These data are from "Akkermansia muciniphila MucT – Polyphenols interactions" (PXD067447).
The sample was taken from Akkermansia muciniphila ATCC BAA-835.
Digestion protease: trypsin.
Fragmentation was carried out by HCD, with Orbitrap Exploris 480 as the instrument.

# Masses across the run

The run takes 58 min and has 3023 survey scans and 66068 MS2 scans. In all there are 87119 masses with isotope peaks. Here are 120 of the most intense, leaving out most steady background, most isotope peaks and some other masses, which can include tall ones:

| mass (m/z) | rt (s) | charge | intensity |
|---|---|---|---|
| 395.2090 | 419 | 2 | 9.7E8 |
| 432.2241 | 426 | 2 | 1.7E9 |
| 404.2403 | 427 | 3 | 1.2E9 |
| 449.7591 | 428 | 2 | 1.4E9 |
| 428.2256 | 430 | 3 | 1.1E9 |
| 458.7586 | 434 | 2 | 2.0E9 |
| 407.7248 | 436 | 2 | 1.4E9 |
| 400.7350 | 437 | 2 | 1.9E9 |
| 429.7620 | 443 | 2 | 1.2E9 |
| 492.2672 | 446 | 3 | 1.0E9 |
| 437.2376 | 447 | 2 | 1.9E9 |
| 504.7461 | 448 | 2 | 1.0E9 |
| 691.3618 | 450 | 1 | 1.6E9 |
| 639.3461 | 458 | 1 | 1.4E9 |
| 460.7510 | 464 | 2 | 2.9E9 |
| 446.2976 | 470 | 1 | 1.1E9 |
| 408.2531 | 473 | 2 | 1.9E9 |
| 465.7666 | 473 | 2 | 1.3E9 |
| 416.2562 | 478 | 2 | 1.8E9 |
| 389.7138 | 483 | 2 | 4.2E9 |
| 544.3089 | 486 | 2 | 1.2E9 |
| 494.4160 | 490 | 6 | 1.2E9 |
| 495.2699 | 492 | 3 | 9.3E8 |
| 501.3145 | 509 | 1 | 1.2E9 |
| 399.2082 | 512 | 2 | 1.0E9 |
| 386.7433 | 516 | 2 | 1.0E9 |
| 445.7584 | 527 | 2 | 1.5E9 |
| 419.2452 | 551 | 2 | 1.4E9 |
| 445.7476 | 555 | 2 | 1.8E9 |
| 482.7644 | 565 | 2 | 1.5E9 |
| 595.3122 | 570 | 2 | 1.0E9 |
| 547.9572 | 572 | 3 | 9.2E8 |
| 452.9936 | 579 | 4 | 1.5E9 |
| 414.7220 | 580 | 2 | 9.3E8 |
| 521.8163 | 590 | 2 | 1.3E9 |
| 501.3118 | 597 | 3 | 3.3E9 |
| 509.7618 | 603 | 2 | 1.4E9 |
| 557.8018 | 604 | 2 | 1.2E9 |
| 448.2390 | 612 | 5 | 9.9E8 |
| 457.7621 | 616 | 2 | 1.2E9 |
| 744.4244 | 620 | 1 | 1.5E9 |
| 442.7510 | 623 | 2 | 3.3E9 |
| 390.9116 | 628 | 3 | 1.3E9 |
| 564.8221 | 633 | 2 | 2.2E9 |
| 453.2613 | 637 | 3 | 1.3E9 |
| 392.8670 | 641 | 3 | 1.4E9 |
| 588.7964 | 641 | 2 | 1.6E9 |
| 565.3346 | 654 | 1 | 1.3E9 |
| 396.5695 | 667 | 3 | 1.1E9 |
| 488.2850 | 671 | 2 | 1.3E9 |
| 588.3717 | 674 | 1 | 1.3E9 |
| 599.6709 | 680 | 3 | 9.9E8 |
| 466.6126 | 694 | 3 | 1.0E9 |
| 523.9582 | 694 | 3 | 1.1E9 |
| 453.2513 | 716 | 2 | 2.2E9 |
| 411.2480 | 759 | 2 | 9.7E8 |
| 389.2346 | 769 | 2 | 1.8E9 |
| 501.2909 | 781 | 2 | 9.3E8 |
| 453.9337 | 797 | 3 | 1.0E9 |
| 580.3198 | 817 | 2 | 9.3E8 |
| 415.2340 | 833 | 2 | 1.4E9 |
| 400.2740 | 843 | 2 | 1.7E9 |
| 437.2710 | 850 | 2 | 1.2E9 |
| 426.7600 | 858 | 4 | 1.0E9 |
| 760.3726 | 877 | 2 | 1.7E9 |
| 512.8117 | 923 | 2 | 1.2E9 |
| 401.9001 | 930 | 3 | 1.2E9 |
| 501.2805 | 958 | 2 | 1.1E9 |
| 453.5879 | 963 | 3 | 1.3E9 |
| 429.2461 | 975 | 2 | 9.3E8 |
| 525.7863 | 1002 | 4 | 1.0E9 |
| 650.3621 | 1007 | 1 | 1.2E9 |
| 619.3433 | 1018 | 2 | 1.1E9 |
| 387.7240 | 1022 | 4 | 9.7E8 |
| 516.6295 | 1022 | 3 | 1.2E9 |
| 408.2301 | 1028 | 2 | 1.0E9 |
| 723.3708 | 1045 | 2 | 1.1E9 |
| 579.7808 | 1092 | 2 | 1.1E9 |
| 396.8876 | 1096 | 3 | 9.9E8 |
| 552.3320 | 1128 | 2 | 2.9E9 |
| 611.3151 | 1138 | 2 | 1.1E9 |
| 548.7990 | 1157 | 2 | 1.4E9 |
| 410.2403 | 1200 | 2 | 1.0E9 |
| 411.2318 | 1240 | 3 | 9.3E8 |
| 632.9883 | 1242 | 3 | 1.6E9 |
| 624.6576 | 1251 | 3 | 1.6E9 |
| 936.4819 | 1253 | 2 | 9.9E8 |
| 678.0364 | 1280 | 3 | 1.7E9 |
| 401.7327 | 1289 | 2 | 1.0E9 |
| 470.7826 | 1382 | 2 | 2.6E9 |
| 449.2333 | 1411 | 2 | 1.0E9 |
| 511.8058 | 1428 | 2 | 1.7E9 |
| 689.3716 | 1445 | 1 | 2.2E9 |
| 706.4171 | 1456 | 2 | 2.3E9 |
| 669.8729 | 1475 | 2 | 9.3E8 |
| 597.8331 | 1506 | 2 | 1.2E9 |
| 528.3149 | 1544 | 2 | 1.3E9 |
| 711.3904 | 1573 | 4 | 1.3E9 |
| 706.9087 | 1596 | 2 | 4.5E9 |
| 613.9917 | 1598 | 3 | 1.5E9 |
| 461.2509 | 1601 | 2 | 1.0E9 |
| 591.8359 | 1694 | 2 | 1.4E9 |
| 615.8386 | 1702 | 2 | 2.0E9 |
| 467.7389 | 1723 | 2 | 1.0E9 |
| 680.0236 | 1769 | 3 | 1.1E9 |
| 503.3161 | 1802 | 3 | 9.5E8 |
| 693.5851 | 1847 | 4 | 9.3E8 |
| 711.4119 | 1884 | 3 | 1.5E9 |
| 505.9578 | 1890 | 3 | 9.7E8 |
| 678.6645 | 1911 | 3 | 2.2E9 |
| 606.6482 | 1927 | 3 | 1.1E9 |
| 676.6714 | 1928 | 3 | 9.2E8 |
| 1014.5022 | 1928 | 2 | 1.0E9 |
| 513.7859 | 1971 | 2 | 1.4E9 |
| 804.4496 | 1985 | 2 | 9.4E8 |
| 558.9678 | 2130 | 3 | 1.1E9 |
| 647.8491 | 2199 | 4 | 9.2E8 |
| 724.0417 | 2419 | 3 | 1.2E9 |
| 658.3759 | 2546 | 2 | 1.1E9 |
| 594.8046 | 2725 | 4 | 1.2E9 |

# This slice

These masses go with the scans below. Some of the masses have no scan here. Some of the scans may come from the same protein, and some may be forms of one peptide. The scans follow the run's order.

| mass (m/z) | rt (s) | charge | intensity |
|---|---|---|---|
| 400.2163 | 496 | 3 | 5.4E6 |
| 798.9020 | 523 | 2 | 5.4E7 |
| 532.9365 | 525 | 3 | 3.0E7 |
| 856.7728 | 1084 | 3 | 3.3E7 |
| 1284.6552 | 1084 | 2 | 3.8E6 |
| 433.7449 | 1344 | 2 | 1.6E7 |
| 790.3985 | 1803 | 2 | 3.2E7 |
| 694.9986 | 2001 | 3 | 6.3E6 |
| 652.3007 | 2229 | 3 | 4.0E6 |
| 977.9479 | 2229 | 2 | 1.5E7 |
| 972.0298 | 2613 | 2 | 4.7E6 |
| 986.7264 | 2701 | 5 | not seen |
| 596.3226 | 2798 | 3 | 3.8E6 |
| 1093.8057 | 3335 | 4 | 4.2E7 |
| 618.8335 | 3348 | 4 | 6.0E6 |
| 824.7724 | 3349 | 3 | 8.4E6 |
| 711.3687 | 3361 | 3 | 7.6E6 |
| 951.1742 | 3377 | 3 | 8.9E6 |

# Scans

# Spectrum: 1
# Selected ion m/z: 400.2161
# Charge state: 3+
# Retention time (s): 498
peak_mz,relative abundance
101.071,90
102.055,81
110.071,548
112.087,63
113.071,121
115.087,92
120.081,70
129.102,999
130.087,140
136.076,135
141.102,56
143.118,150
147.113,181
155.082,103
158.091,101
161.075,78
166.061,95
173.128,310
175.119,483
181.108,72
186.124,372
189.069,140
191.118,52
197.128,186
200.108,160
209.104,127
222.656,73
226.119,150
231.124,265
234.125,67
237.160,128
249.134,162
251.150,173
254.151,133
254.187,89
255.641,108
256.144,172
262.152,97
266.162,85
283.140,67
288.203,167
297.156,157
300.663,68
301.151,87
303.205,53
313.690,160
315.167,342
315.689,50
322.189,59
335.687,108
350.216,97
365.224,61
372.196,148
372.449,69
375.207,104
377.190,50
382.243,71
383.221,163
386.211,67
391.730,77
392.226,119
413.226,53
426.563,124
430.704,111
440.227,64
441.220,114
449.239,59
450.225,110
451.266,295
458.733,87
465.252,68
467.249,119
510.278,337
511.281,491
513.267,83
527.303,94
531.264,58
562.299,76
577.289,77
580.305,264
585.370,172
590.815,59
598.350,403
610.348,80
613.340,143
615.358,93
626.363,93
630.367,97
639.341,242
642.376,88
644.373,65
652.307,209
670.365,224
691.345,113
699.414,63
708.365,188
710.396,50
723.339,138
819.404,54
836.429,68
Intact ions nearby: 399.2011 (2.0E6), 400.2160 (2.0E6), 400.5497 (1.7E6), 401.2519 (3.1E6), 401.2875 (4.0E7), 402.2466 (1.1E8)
Assignments:
y1	175.119
y2	288.203
y3	451.266
y4	580.305
y5	708.365
y6	836.429
y7++	467.249
b2	266.162
y1-NH3	158.091
y4-H2O	562.299
y5-NH3	691.345
y6-NH3	819.404
y7-NH3++	458.733
b2-NH3	249.134
Imm-Q	101.071
Imm-E	102.055
Imm-H	110.071
Imm-R-NH3	112.087
Imm-Y	136.076
Rank 1: KHPQQEYIR, probability 99%

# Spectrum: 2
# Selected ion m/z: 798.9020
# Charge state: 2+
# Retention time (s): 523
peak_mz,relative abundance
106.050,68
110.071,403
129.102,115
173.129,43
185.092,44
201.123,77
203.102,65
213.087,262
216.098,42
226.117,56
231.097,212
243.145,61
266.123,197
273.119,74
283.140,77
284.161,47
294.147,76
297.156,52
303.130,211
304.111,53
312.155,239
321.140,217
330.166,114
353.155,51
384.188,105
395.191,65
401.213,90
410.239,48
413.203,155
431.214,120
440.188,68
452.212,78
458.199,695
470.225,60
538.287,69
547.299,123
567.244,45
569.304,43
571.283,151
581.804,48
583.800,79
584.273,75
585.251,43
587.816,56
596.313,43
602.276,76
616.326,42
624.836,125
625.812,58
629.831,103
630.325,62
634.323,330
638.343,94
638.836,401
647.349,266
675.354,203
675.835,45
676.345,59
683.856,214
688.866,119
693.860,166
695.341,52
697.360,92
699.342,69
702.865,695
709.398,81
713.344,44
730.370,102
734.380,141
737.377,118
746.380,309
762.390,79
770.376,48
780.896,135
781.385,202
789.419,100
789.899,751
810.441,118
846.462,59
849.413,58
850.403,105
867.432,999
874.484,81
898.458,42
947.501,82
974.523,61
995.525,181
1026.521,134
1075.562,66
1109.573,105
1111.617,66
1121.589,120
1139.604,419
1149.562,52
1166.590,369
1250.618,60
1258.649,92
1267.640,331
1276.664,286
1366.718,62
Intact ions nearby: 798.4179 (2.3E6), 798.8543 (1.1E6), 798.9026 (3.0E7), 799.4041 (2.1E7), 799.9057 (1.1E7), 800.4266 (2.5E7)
Assignments:
y1	106.050
y3	321.140
y4	458.199
y5	571.283
y6	699.342
y7	770.376
y8	867.432
y9	995.525
y10	1109.573
y11	1166.590
y11++	583.800
y12	1267.640
y12++	634.323
y13	1366.718
y13++	683.856
y14++	734.380
b2	231.097
b3	330.166
b4	431.214
b6	602.276
b7	730.370
b9	898.458
b10	1026.521
b11	1139.604
b12	1276.664
b12++	638.836
b13++	702.865
b14++	746.380
y3-H2O	303.130
y3-NH3	304.111
y4-H2O	440.188
y8-H2O	849.413
y8-NH3	850.403
y11-NH3	1149.562
y12-NH3	1250.618
y12-NH3++	625.812
b2-H2O	213.087
b3-H2O	312.155
b4-H2O	413.203
b5-H2O	470.225
b6-H2O	584.273
b6-NH3	585.251
b7-NH3	713.344
b11-H2O	1121.589
b12-H2O	1258.649
b12-H2O++	629.831
b12-NH3++	630.325
b13-H2O++	693.860
b14-H2O++	737.377
a2	203.102
a11	1111.617
precursor-H2O++	789.899
TV-CO internal	173.129
TV internal	201.123
QS internal	216.098
NK internal	243.145
HQ internal	266.123
TGN internal	273.119
PAQ internal	297.156
HQS internal	353.155
TGNK internal	401.213
PAQI internal	410.239
PAQIH internal	547.299
PAQIHQ internal	675.354
Imm-H	110.071
Rank 1: ETVTGNKPAQIHQSS, probability 99%

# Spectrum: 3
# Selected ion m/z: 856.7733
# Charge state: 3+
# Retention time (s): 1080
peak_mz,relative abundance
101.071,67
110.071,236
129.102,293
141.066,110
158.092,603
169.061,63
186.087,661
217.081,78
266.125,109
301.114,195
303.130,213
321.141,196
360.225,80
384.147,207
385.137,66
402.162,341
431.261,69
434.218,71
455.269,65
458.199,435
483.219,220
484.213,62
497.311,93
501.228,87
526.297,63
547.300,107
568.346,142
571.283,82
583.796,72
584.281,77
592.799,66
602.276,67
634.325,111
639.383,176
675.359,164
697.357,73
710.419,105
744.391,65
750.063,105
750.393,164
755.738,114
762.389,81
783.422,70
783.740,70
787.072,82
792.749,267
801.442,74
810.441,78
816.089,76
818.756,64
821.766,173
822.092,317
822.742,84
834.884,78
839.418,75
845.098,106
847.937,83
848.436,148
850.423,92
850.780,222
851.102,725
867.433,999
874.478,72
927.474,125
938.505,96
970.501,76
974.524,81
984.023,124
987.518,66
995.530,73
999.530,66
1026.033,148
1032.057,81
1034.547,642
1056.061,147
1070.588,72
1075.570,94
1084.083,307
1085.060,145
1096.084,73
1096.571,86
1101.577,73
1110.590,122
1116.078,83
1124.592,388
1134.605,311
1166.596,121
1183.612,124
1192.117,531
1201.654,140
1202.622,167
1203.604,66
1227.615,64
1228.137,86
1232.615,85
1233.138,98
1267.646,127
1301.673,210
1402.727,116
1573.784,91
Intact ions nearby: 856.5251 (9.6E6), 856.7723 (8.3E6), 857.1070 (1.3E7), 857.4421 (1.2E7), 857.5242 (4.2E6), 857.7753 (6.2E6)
Compared with scan 2, this peptide measures about 971.51 Da heavier. Recurring here: that scan's y4, y5, y8, y9, y11, y11++, y12 and y12++. Shifted by that mass, divided by the ion's charge: that scan's b3 to 1301.673 (b12 here), b4 to 1402.727 (b13 here), b6 to 1573.784 (b15 here), b12++ to 1124.592 (b21++ here).
Assignments:
y3	321.141
y4	458.199
y5	571.283
y8	867.433
y8++	434.218
y9	995.530
y11	1166.596
y11++	583.796
y12	1267.646
y12++	634.325
y17++	927.474
y18++	984.023
y19++	1034.547
y20++	1084.083
y21++	1134.605
y22++	1192.117
y23+++	818.756
b2	186.087
b3	301.114
b4	402.162
b5	501.228
b6	602.276
b12	1301.673
b13	1402.727
b15	1573.784
b19++	999.530
b20++	1056.061
b21++	1124.592
y3-H2O	303.130
y19-NH3++	1026.033
y20-NH3++	1075.570
y22-NH3++	1183.612
b2-NH3	169.061
b4-H2O	384.147
b4-NH3	385.137
b5-H2O	483.219
b7-H2O	697.357
b11-H2O++	592.799
b21-NH3++	1116.078
a2	158.092
precursor-H2O+++	850.780
precursor-NH3+++	851.102
DT internal	217.081
HQ internal	266.125
PAQIH internal	547.300
PAQIHQ internal	675.359
Imm-Q	101.071
Imm-H	110.071
Rank 1: NADTVTITRETVTGNKPAQIHQSS, probability 99%

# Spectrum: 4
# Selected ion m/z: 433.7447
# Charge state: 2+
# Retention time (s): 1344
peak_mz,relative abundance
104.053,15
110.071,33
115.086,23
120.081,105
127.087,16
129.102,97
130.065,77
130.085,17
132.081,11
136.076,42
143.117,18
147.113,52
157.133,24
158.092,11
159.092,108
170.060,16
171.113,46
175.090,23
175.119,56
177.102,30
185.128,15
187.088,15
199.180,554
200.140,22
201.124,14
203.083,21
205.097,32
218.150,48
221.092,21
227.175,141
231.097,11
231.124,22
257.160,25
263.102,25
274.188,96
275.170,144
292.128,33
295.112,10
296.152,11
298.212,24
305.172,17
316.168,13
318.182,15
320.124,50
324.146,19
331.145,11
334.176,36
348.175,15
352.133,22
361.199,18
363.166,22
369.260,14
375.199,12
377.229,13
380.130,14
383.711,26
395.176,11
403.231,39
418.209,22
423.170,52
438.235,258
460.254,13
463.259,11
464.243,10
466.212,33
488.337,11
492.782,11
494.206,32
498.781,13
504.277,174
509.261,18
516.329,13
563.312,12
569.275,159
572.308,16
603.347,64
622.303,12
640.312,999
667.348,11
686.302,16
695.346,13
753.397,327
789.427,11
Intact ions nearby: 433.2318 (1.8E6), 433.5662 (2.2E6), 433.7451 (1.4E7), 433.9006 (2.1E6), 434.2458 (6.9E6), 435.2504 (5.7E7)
Assignments:
y1	147.113
y2	218.150
y3	275.170
y4	438.235
y5	569.275
y6	640.312
y7	753.397
b2	227.175
b3	298.212
y1-H2O	129.102
y1-NH3	130.085
y2-H2O	200.140
y2-NH3	201.124
y3-H2O	257.160
a2	199.180
LA-CO internal	157.133
AM-CO internal	175.090
LA internal	185.128
AM internal	203.083
YG internal	221.092
YGA internal	292.128
MY internal	295.112
LAM internal	316.168
MYG internal	352.133
AMYG internal	423.170
Imm-M	104.053
Imm-Y	136.076
Rank 1: LLAMYGAK, probability 99%
Likely also present: GKHWWVTEVR/3 at m/z 433.23, with y1 175.119, y2 274.188, y3 403.231, y4 504.277, b4 509.261, y5 603.347, y6 789.427

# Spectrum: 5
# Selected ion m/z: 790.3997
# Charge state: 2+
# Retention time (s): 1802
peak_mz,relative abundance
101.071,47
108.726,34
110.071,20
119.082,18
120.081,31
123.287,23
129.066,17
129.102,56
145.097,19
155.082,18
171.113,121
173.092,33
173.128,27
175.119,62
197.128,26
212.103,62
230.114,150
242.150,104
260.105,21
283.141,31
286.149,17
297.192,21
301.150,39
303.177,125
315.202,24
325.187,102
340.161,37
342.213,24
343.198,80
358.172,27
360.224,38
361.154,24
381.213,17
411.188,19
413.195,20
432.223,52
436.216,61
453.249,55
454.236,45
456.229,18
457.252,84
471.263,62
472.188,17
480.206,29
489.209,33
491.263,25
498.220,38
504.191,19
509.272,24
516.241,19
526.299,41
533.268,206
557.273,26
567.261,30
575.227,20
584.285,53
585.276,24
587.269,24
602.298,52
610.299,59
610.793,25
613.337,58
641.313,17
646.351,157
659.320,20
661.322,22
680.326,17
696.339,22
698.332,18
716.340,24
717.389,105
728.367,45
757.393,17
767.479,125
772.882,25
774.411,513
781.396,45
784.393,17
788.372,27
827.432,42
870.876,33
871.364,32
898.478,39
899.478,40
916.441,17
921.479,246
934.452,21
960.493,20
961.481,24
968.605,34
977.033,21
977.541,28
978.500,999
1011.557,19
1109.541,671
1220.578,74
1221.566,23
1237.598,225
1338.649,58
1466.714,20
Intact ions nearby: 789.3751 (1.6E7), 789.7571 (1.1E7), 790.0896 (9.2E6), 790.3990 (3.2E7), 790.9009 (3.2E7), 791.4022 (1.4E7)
Assignments:
y1	175.119
y2	303.177
y3	432.223
y4	533.268
y5	646.351
y6	717.389
y7	774.411
y8	921.479
y9	978.500
y10	1109.541
y11	1237.598
y12	1338.649
y14	1466.714
b2	171.113
b3	242.150
b4	343.198
b6	602.298
b7	659.320
b10	934.452
y2-NH3	286.149
y4-NH3	516.241
y9-H2O	960.493
y9-NH3	961.481
y11-NH3	1220.578
y11-H2O++	610.299
y11-NH3++	610.793
y13-H2O++	696.339
b4-H2O	325.187
b5-H2O	453.249
b6-H2O	584.285
b6-NH3	585.276
b7-H2O	641.313
b8-H2O	788.372
b10-H2O	916.441
a4	315.202
precursor-H2O++	781.396
GA internal	129.066
TQ-H2O internal	212.103
TQ internal	230.114
QM internal	260.105
GATQ internal	358.172
TQM internal	361.154
Imm-Q	101.071
Imm-F	120.081
Rank 1: LGATQMGFGAITEQR, probability 99%
Likely also present: TAQLKEPVCQGSLLAVDGVPGAGR/3 at m/z 789.42, with b2 173.092, b3 301.150, y5 457.252, y7 613.337, y8 728.367, y9 827.432, y10 898.478, y11 1011.557

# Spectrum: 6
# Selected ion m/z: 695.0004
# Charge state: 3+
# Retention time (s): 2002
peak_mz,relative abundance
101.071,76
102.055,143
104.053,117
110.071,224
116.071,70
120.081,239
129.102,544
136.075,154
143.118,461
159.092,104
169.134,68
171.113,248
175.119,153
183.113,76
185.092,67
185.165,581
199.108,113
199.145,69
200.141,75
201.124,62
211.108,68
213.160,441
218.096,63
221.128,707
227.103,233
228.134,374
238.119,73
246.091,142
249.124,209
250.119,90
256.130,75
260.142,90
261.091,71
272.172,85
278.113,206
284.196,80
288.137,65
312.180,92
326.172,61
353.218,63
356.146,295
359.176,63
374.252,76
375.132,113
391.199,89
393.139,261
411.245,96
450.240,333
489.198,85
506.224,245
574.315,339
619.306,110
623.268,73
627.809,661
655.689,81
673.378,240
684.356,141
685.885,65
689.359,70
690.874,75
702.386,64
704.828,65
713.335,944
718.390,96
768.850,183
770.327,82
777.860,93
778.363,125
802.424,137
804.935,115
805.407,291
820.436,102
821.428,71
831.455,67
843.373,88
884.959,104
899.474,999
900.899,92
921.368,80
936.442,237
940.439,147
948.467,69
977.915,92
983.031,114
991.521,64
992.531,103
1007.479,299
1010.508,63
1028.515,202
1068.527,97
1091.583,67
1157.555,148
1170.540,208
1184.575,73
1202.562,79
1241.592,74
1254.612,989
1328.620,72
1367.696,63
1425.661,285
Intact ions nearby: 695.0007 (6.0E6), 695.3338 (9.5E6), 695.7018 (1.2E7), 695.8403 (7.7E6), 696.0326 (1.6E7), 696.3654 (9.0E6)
Assignments:
y3	374.252
y6	702.386
y7	805.407
y8	936.442
y9	1007.479
y10	1170.540
y11	1241.592
y12	1328.620
y13	1425.661
y13++	713.335
y14++	777.860
y15++	843.373
b2	171.113
b3	284.196
y1-H2O	129.102
y13-NH3++	704.828
y14-H2O++	768.850
a2	143.118
PSA-H2O internal	238.119
PSA internal	256.130
LNM internal	359.176
NME internal	375.132
Imm-Q	101.071
Imm-E	102.055
Imm-M	104.053
Imm-Y	136.075
y14++ iso1	778.363
Rank 1: GILNMEPSAYAMCQAEARK, probability 99%
Likely also present: LVINYDLPEEPEVYVHR/3 at m/z 695.70, with y1 175.119, b2 213.160, y2 312.180, y3 411.245, y4 574.315, y5 673.378, y6 802.424, y7 899.474, y8 1028.515, y9 1157.555, y10 1254.612, y11 1367.696

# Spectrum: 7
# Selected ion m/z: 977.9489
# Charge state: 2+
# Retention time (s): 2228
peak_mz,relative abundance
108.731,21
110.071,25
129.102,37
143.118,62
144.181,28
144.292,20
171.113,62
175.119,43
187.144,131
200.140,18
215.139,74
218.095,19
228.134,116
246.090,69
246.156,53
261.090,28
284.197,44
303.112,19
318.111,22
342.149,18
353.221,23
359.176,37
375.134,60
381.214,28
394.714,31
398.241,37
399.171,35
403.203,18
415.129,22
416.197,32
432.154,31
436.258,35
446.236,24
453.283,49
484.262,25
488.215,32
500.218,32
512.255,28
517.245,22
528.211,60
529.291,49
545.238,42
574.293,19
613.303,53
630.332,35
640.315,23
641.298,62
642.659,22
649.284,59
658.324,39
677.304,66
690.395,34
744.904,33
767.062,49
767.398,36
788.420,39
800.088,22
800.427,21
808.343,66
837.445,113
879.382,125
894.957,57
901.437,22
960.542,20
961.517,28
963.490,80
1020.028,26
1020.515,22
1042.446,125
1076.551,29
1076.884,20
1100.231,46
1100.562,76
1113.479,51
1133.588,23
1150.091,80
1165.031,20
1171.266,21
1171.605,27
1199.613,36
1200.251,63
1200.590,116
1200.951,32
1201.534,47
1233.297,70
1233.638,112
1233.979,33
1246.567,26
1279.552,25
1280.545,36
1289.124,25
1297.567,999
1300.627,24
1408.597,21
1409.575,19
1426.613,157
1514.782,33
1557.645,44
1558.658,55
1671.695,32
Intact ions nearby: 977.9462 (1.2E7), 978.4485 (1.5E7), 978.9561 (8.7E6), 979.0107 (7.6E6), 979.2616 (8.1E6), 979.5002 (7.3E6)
Against scan 6, the neutral mass is about 128.10 Da lighter. Recurring here: that scan's b2 and b3. Shifted by that mass: scan 6's y3 to 246.156 (y2 here), y6 to 574.293 (y5 here), y7 to 677.304 (y6 here), y8 to 808.343 (y7 here), y9 to 879.382 (y8 here).
Assignments:
y1	175.119
y2	246.156
y4	446.236
y5	574.293
y6	677.304
y7	808.343
y8	879.382
y9	1042.446
y10	1113.479
y12	1297.567
y12++	649.284
y13	1426.613
y14	1557.645
y15	1671.695
b2	171.113
b3	284.197
b4	398.241
b6	658.324
y12-H2O	1279.552
y12-NH3	1280.545
y13-H2O	1408.597
y13-NH3	1409.575
b4-NH3	381.214
b5-NH3	512.255
b6-H2O	640.315
b6-NH3	641.298
a2	143.118
a6	630.332
LN-CO internal	200.140
NM-CO internal	218.095
LN internal	228.134
NM internal	246.090
ME internal	261.090
CQA internal	303.112
LNM internal	359.176
NME internal	375.134
CQAE internal	432.154
LNME internal	488.215
y14 iso1	1558.658
Rank 1: GILNMEPSAYAMCQAEAR, probability 99%

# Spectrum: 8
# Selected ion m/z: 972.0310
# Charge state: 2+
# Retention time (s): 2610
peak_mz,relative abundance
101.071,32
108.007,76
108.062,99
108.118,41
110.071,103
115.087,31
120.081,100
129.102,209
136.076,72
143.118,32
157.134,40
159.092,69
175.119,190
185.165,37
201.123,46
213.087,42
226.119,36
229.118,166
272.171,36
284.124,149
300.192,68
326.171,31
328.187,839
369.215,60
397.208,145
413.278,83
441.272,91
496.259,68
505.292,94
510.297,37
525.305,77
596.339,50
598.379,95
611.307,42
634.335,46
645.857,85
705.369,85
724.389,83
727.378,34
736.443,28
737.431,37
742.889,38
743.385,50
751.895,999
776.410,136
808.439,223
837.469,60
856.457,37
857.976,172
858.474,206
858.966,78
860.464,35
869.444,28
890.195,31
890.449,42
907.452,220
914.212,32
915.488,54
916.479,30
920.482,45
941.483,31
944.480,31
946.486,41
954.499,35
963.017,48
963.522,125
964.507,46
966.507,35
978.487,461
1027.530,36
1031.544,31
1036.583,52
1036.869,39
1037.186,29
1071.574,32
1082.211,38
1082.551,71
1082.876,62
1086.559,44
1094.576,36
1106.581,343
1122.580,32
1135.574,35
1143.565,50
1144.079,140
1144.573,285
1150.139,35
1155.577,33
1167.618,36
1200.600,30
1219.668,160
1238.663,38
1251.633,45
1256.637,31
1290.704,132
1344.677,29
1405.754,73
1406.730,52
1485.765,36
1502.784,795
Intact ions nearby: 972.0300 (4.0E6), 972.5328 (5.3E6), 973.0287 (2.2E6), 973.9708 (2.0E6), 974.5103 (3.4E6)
Assignments:
y1	175.119
y4	505.292
y5	634.335
y6	705.369
y7	776.410
y8	907.452
y9	978.487
y10	1106.581
y11	1219.668
y12	1290.704
y12++	645.857
y14	1502.784
y14++	751.895
y15++	808.439
y16++	857.976
y17++	915.488
b2	229.118
b3	328.187
b4	441.272
b7	724.389
b8	837.469
y14-NH3	1485.765
y14-H2O++	742.889
y14-NH3++	743.385
b10-NH3++	510.297
a2	201.123
a3	300.192
a4	413.278
precursor-H2O++	963.017
precursor-NH3++	963.522
PD internal	213.087
PDA internal	284.124
LPD internal	326.171
LPDA internal	397.208
PDALK internal	525.305
PDALKA internal	596.339
y16++ iso1	858.474
Rank 1: LDVLPDALKAMAAEAMKR, probability 99%

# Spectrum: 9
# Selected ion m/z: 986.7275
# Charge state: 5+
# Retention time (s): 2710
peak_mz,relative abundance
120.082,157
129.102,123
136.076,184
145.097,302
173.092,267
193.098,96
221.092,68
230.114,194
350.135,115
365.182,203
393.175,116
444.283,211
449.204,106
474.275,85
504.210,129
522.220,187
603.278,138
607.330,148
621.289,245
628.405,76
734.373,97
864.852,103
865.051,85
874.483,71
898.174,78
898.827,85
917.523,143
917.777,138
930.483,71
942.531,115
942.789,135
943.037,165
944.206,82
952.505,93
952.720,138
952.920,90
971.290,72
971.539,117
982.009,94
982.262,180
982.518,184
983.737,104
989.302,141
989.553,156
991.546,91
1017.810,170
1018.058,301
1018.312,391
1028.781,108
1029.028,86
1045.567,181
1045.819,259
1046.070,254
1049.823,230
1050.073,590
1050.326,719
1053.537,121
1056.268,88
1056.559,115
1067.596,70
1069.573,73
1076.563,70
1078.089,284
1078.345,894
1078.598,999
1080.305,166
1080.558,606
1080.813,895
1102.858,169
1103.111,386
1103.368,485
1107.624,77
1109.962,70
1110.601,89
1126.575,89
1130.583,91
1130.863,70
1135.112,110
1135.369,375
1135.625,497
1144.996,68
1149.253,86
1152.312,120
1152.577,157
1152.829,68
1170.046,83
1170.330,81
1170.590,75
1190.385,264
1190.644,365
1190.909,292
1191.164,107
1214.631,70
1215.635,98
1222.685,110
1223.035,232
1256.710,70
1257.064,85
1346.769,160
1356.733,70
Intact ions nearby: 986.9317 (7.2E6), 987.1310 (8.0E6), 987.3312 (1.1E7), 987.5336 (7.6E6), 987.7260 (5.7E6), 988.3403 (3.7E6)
Assignments: -
Rank 1: unassigned

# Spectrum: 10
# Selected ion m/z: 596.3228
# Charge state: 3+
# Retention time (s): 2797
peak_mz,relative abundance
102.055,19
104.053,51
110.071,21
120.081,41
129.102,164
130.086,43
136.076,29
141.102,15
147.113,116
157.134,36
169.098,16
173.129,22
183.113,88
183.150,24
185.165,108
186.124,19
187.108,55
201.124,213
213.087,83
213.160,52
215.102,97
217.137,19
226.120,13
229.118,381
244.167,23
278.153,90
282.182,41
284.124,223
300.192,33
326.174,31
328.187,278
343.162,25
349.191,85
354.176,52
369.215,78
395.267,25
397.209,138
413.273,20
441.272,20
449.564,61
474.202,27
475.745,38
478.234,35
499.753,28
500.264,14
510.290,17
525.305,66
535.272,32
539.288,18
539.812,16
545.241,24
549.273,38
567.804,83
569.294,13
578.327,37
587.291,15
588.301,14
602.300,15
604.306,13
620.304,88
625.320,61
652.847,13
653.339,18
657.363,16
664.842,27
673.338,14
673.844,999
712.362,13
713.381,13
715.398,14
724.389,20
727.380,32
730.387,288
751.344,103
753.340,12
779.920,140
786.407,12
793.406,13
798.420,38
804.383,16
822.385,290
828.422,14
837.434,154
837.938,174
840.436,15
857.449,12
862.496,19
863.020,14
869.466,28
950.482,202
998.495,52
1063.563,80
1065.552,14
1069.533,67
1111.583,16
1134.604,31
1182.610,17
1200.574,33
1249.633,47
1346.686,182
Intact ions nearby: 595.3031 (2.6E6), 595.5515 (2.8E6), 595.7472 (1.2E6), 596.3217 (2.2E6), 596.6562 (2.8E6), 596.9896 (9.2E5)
Against scan 8, this peptide measures about 156.10 Da lighter. Recurring here: that scan's b2, b3, b4 and b7. Shifted by that mass: scan 8's y4 to 349.191 (y3 here), y5 to 478.234 (y4 here), y6 to 549.273 (y5 here), y7 to 620.304 (y6 here), y8 to 751.344 (y7 here).
Assignments:
y1	147.113
y2	278.153
y3	349.191
y4	478.234
y5	549.273
y6	620.304
y7	751.344
y8	822.385
y9	950.482
y9++	475.745
y10	1063.563
y11	1134.604
y11++	567.804
y12	1249.633
y12++	625.320
y13	1346.686
y13++	673.844
y14++	730.387
y15++	779.920
y16++	837.434
b2	229.118
b3	328.187
b4	441.272
b7	724.389
y1-H2O	129.102
y1-NH3	130.086
y6-H2O	602.300
y8-H2O	804.383
y13-H2O++	664.842
y16-H2O++	828.422
b10-NH3++	510.290
a2	201.124
a3	300.192
a4	413.273
VL-CO internal	185.165
DV-CO internal	187.108
PD internal	213.087
VL internal	213.160
DV internal	215.102
PDA internal	284.124
AAEA internal	343.162
LPDA internal	397.209
PDALK internal	525.305
Imm-E	102.055
Imm-M	104.053
y16++ iso1	837.938
Rank 1: LDVLPDALKAMAAEAMK, probability 99%

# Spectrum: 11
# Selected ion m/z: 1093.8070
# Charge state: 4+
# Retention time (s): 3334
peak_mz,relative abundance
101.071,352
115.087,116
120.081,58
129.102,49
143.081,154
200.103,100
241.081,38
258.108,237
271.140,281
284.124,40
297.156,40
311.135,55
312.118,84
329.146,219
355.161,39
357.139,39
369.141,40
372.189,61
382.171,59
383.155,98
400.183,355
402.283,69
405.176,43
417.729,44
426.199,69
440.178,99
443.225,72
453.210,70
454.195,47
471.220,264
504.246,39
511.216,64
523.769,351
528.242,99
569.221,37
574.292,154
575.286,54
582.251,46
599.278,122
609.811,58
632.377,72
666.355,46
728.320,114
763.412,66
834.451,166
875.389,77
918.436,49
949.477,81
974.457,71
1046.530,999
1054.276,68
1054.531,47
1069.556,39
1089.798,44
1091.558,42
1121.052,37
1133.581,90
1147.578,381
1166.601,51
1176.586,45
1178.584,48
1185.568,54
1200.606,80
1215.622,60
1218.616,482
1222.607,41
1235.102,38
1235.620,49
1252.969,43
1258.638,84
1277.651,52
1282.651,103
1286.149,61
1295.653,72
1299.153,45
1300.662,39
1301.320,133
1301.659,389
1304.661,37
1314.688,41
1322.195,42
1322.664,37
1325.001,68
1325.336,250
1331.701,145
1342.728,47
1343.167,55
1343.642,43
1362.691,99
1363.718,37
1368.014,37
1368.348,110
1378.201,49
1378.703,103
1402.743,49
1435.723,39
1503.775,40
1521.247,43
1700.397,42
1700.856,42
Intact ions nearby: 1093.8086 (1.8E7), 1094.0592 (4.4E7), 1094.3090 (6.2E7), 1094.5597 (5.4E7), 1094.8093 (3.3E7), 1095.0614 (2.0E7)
Assignments: -
Rank 1: unidentified

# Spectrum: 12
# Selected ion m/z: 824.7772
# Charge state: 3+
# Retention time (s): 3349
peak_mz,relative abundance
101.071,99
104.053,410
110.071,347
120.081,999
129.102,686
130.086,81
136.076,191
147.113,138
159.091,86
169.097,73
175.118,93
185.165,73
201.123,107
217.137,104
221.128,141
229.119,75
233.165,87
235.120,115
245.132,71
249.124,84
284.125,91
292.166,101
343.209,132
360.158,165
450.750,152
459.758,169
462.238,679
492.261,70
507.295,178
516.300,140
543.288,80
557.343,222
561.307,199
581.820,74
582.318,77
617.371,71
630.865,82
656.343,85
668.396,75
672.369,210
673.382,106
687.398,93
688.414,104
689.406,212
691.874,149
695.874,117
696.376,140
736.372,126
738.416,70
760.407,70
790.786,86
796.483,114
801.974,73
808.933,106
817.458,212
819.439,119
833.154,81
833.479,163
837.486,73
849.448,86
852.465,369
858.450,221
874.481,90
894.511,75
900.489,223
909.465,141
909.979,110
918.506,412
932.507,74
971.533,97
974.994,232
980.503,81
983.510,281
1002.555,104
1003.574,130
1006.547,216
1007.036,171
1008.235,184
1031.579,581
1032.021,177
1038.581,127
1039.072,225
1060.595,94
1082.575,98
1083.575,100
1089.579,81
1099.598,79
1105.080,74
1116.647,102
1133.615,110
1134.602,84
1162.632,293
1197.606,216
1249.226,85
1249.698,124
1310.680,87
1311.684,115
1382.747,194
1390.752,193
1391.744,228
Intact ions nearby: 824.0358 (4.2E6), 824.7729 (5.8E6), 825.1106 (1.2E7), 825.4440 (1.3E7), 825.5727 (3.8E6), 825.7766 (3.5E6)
Assignments:
y1	147.113
y4	462.238
y5	561.307
y6	689.406
y7	852.465
y8	983.510
y8++	492.261
y9	1082.575
y10	1197.606
y11	1310.680
b6	688.414
b7	817.458
b8	918.506
b8++	459.758
b9	1031.579
b9++	516.300
b10	1162.632
b10++	581.820
b12	1390.752
b12++	695.874
y1-H2O	129.102
y1-NH3	130.086
y5-H2O	543.288
y6-NH3	672.369
y14-H2O++	819.439
b8-H2O	900.489
b8-H2O++	450.750
b9-H2O++	507.295
b19-NH3++	1089.579
SI internal	201.123
LM-CO internal	217.137
LD internal	229.119
LM internal	245.132
YK internal	292.166
MLD internal	360.158
Imm-M	104.053
Imm-F	120.081
Imm-Y	136.076
b10++ iso1	582.318
b12++ iso1	696.376
y9 iso1	1083.575
y11 iso1	1311.684
b12 iso1	1391.744
Rank 1: ALRSIFETLMLDVMYKVPSMK, probability 99%

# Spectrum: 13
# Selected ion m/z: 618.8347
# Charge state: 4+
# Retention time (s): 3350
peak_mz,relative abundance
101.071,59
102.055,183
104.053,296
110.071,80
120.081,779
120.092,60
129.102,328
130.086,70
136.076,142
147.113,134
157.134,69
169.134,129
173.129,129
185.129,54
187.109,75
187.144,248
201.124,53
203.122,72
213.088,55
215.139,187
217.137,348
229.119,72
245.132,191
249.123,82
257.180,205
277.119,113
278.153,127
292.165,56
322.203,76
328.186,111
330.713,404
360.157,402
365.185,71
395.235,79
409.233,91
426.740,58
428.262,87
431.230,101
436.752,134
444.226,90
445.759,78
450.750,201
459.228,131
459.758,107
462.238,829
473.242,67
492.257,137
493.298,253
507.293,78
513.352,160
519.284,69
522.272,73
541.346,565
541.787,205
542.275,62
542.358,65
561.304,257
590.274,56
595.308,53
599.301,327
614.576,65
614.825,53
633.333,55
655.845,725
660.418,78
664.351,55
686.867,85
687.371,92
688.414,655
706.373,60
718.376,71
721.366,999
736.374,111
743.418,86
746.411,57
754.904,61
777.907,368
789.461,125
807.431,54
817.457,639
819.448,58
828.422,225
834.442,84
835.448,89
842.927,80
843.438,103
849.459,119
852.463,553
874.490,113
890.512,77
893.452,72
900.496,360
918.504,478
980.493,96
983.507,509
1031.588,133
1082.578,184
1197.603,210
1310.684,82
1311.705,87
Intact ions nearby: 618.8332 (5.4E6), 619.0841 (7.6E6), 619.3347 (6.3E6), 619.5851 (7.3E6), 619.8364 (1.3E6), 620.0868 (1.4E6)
The same neutral mass as scan 12, at another charge and at about the same time. Shared peaks include that scan's y4, y5, y7, y8, y8++, y9, y10 and y11.
Assignments:
y1	147.113
y2	278.153
y3	365.185
y4	462.238
y5	561.304
y7	852.463
y7++	426.740
y8	983.507
y8++	492.257
y9	1082.578
y9++	541.787
y10	1197.603
y10++	599.301
y11	1310.684
y11++	655.845
y12++	721.366
y13++	777.907
y14++	828.422
b2	185.129
b4	428.262
b5	541.346
b6	688.414
b7	817.457
b7++	409.233
b8	918.504
b8++	459.758
b9	1031.588
y1-H2O	129.102
y1-NH3	130.086
y4-H2O	444.226
y7-NH3	835.448
b8-H2O	900.496
b8-H2O++	450.750
b9-H2O++	507.293
b12-H2O++	686.867
a2	157.134
a5	513.352
a6	660.418
a7	789.461
a8	890.512
precursor-NH3++++	614.576
SI-CO internal	173.129
TL-CO internal	187.144
SI internal	201.124
TL internal	215.139
LM-CO internal	217.137
LD internal	229.119
LM internal	245.132
FE-CO internal	249.123
FE internal	277.119
YK internal	292.165
LDV internal	328.186
MLD internal	360.157
MLDV internal	459.228
LMLD internal	473.242
VMYK internal	522.272
Imm-E	102.055
Imm-M	104.053
Imm-F	120.081
Imm-Y	136.076
precursor-NH3++++ iso1	614.825
b12-H2O++ iso1	687.371
Rank 1: ALRSIFETLMLDVMYKVPSMK, probability 99%

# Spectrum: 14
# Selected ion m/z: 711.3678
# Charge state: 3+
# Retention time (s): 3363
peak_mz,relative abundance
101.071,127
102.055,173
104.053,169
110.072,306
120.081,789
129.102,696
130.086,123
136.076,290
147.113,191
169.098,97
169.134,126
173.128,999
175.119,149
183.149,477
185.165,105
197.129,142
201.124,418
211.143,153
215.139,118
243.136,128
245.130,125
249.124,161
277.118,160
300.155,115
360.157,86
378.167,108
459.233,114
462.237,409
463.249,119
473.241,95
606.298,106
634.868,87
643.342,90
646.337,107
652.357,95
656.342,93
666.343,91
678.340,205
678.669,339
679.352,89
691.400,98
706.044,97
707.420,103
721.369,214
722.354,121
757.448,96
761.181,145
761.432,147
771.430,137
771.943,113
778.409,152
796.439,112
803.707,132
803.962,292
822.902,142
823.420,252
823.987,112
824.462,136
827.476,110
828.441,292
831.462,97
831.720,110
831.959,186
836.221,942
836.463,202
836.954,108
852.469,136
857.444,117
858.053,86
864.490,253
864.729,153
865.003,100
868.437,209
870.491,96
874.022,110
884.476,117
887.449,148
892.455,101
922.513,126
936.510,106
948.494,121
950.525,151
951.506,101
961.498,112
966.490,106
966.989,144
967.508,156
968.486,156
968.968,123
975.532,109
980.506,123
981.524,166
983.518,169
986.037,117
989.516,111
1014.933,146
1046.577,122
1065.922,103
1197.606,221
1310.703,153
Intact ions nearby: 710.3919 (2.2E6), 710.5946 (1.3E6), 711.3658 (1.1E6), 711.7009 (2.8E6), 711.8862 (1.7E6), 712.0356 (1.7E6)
Compared with scan 13, this peptide measures about 340.23 Da lighter. Recurring here: scan 13's y1, y4, y7, y8, y10, y11, y12++ and y14++. Shifted by that mass: that scan's b5 to 201.124 (b2 here).
Assignments:
y1	147.113
y4	462.237
y7	852.469
y8	983.518
y10	1197.606
y11	1310.703
y12++	721.369
y14++	828.441
y16++	966.490
b2	201.124
y1-H2O	129.102
y1-NH3	130.086
b4-H2O	459.233
a2	173.128
FET-H2O internal	360.157
FET internal	378.167
LMLD internal	473.241
Imm-E	102.055
Imm-M	104.053
Imm-F	120.081
Imm-Y	136.076
y16++ iso1	966.989
Rank 1: SIFETLMLDVMYKVPSMK, probability 99%

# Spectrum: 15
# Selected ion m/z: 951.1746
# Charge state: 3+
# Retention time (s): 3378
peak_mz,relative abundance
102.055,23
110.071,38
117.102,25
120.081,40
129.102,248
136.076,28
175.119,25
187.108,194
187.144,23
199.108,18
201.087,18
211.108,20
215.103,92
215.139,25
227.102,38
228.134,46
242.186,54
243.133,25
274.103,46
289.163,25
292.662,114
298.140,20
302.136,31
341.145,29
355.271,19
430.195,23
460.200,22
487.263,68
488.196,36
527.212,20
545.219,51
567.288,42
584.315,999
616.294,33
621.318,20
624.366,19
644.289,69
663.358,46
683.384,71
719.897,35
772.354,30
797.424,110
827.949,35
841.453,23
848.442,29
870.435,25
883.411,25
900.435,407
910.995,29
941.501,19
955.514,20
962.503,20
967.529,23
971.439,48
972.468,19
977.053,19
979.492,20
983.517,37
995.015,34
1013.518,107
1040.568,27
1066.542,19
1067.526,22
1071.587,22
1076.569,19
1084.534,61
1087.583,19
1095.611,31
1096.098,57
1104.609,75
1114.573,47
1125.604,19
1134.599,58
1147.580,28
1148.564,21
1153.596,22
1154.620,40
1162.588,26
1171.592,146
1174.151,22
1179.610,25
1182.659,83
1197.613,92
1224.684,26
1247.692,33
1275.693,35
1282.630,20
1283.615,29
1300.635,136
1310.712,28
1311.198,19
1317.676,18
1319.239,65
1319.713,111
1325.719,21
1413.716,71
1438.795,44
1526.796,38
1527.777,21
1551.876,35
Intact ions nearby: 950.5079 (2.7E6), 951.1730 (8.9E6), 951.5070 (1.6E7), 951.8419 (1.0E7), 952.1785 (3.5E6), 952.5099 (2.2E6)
Assignments:
y1	175.119
y3	289.163
y5	487.263
y6	584.315
y6++	292.662
y7	683.384
y8	797.424
y9	900.435
y10	1013.518
y11	1114.573
y12	1171.592
y13	1300.635
y14	1413.716
y15	1526.796
y16++	827.949
y21++	1104.609
y23++	1182.659
y25++	1275.693
b2	215.103
b3	302.136
b5	488.196
b6	545.219
b7	644.289
b8	772.354
b10	971.439
b11	1084.534
b12	1197.613
b13	1325.719
b13++	663.358
b14	1438.795
b14++	719.897
b15	1551.876
b22++	1134.599
y6-NH3	567.288
y9-NH3	883.411
y13-H2O	1282.630
y13-NH3	1283.615
y21-H2O++	1095.611
y21-NH3++	1096.098
y23-NH3++	1174.151
b4-H2O	341.145
b6-H2O	527.212
b12-H2O	1179.610
b18-H2O++	910.995
b19-H2O++	967.529
b22-H2O++	1125.604
a2	187.108
a7	616.294
TI-CO internal	187.144
PT internal	199.108
TI internal	215.139
VQ internal	228.134
LK internal	242.186
IE internal	243.133
SGE internal	274.103
LLK internal	355.271
Imm-E	102.055
Rank 1: DVSGEGVQQALLKIIEGTICNVPPTGGR, probability 99%

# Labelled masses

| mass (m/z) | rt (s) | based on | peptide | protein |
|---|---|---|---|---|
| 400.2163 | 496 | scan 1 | KHPQQEYIR | clpX |
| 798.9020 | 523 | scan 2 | ETVTGNKPAQIHQSS | clpX |
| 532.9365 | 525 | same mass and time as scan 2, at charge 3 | ETVTGNKPAQIHQSS | clpX |
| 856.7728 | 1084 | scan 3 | NADTVTITRETVTGNKPAQIHQSS | clpX |
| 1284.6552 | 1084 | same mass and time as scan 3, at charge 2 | NADTVTITRETVTGNKPAQIHQSS | clpX |
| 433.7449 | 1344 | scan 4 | LLAMYGAK | clpX |
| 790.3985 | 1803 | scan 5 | LGATQMGFGAITEQR | clpX |
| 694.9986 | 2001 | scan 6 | GILNMEPSAYAMCQAEARK | clpX |
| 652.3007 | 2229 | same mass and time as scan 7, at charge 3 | GILNMEPSAYAMCQAEAR | clpX |
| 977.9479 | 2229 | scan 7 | GILNMEPSAYAMCQAEAR | clpX |
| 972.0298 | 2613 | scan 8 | LDVLPDALKAMAAEAMKR | clpX |
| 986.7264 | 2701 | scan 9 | unlabelled | - |
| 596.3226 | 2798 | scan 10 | LDVLPDALKAMAAEAMK | clpX |
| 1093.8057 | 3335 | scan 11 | unlabelled | - |
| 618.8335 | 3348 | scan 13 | ALRSIFETLMLDVMYKVPSMK | clpX |
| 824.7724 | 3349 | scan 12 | ALRSIFETLMLDVMYKVPSMK | clpX |
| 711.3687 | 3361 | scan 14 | SIFETLMLDVMYKVPSMK | clpX |
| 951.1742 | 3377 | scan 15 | DVSGEGVQQALLKIIEGTICNVPPTGGR | clpX |

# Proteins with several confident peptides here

- Scans 1, 2, 3, 4, 5, 6, 7, 8, 10, 12, 13, 14 and 15: 12 peptides of ATP-dependent Clp protease ATP-binding subunit ClpX (clpX, B2UQZ1). These scans cover residues 60-78, 242-278, 303-317, 381-406 and 412-456 of its 456 residues.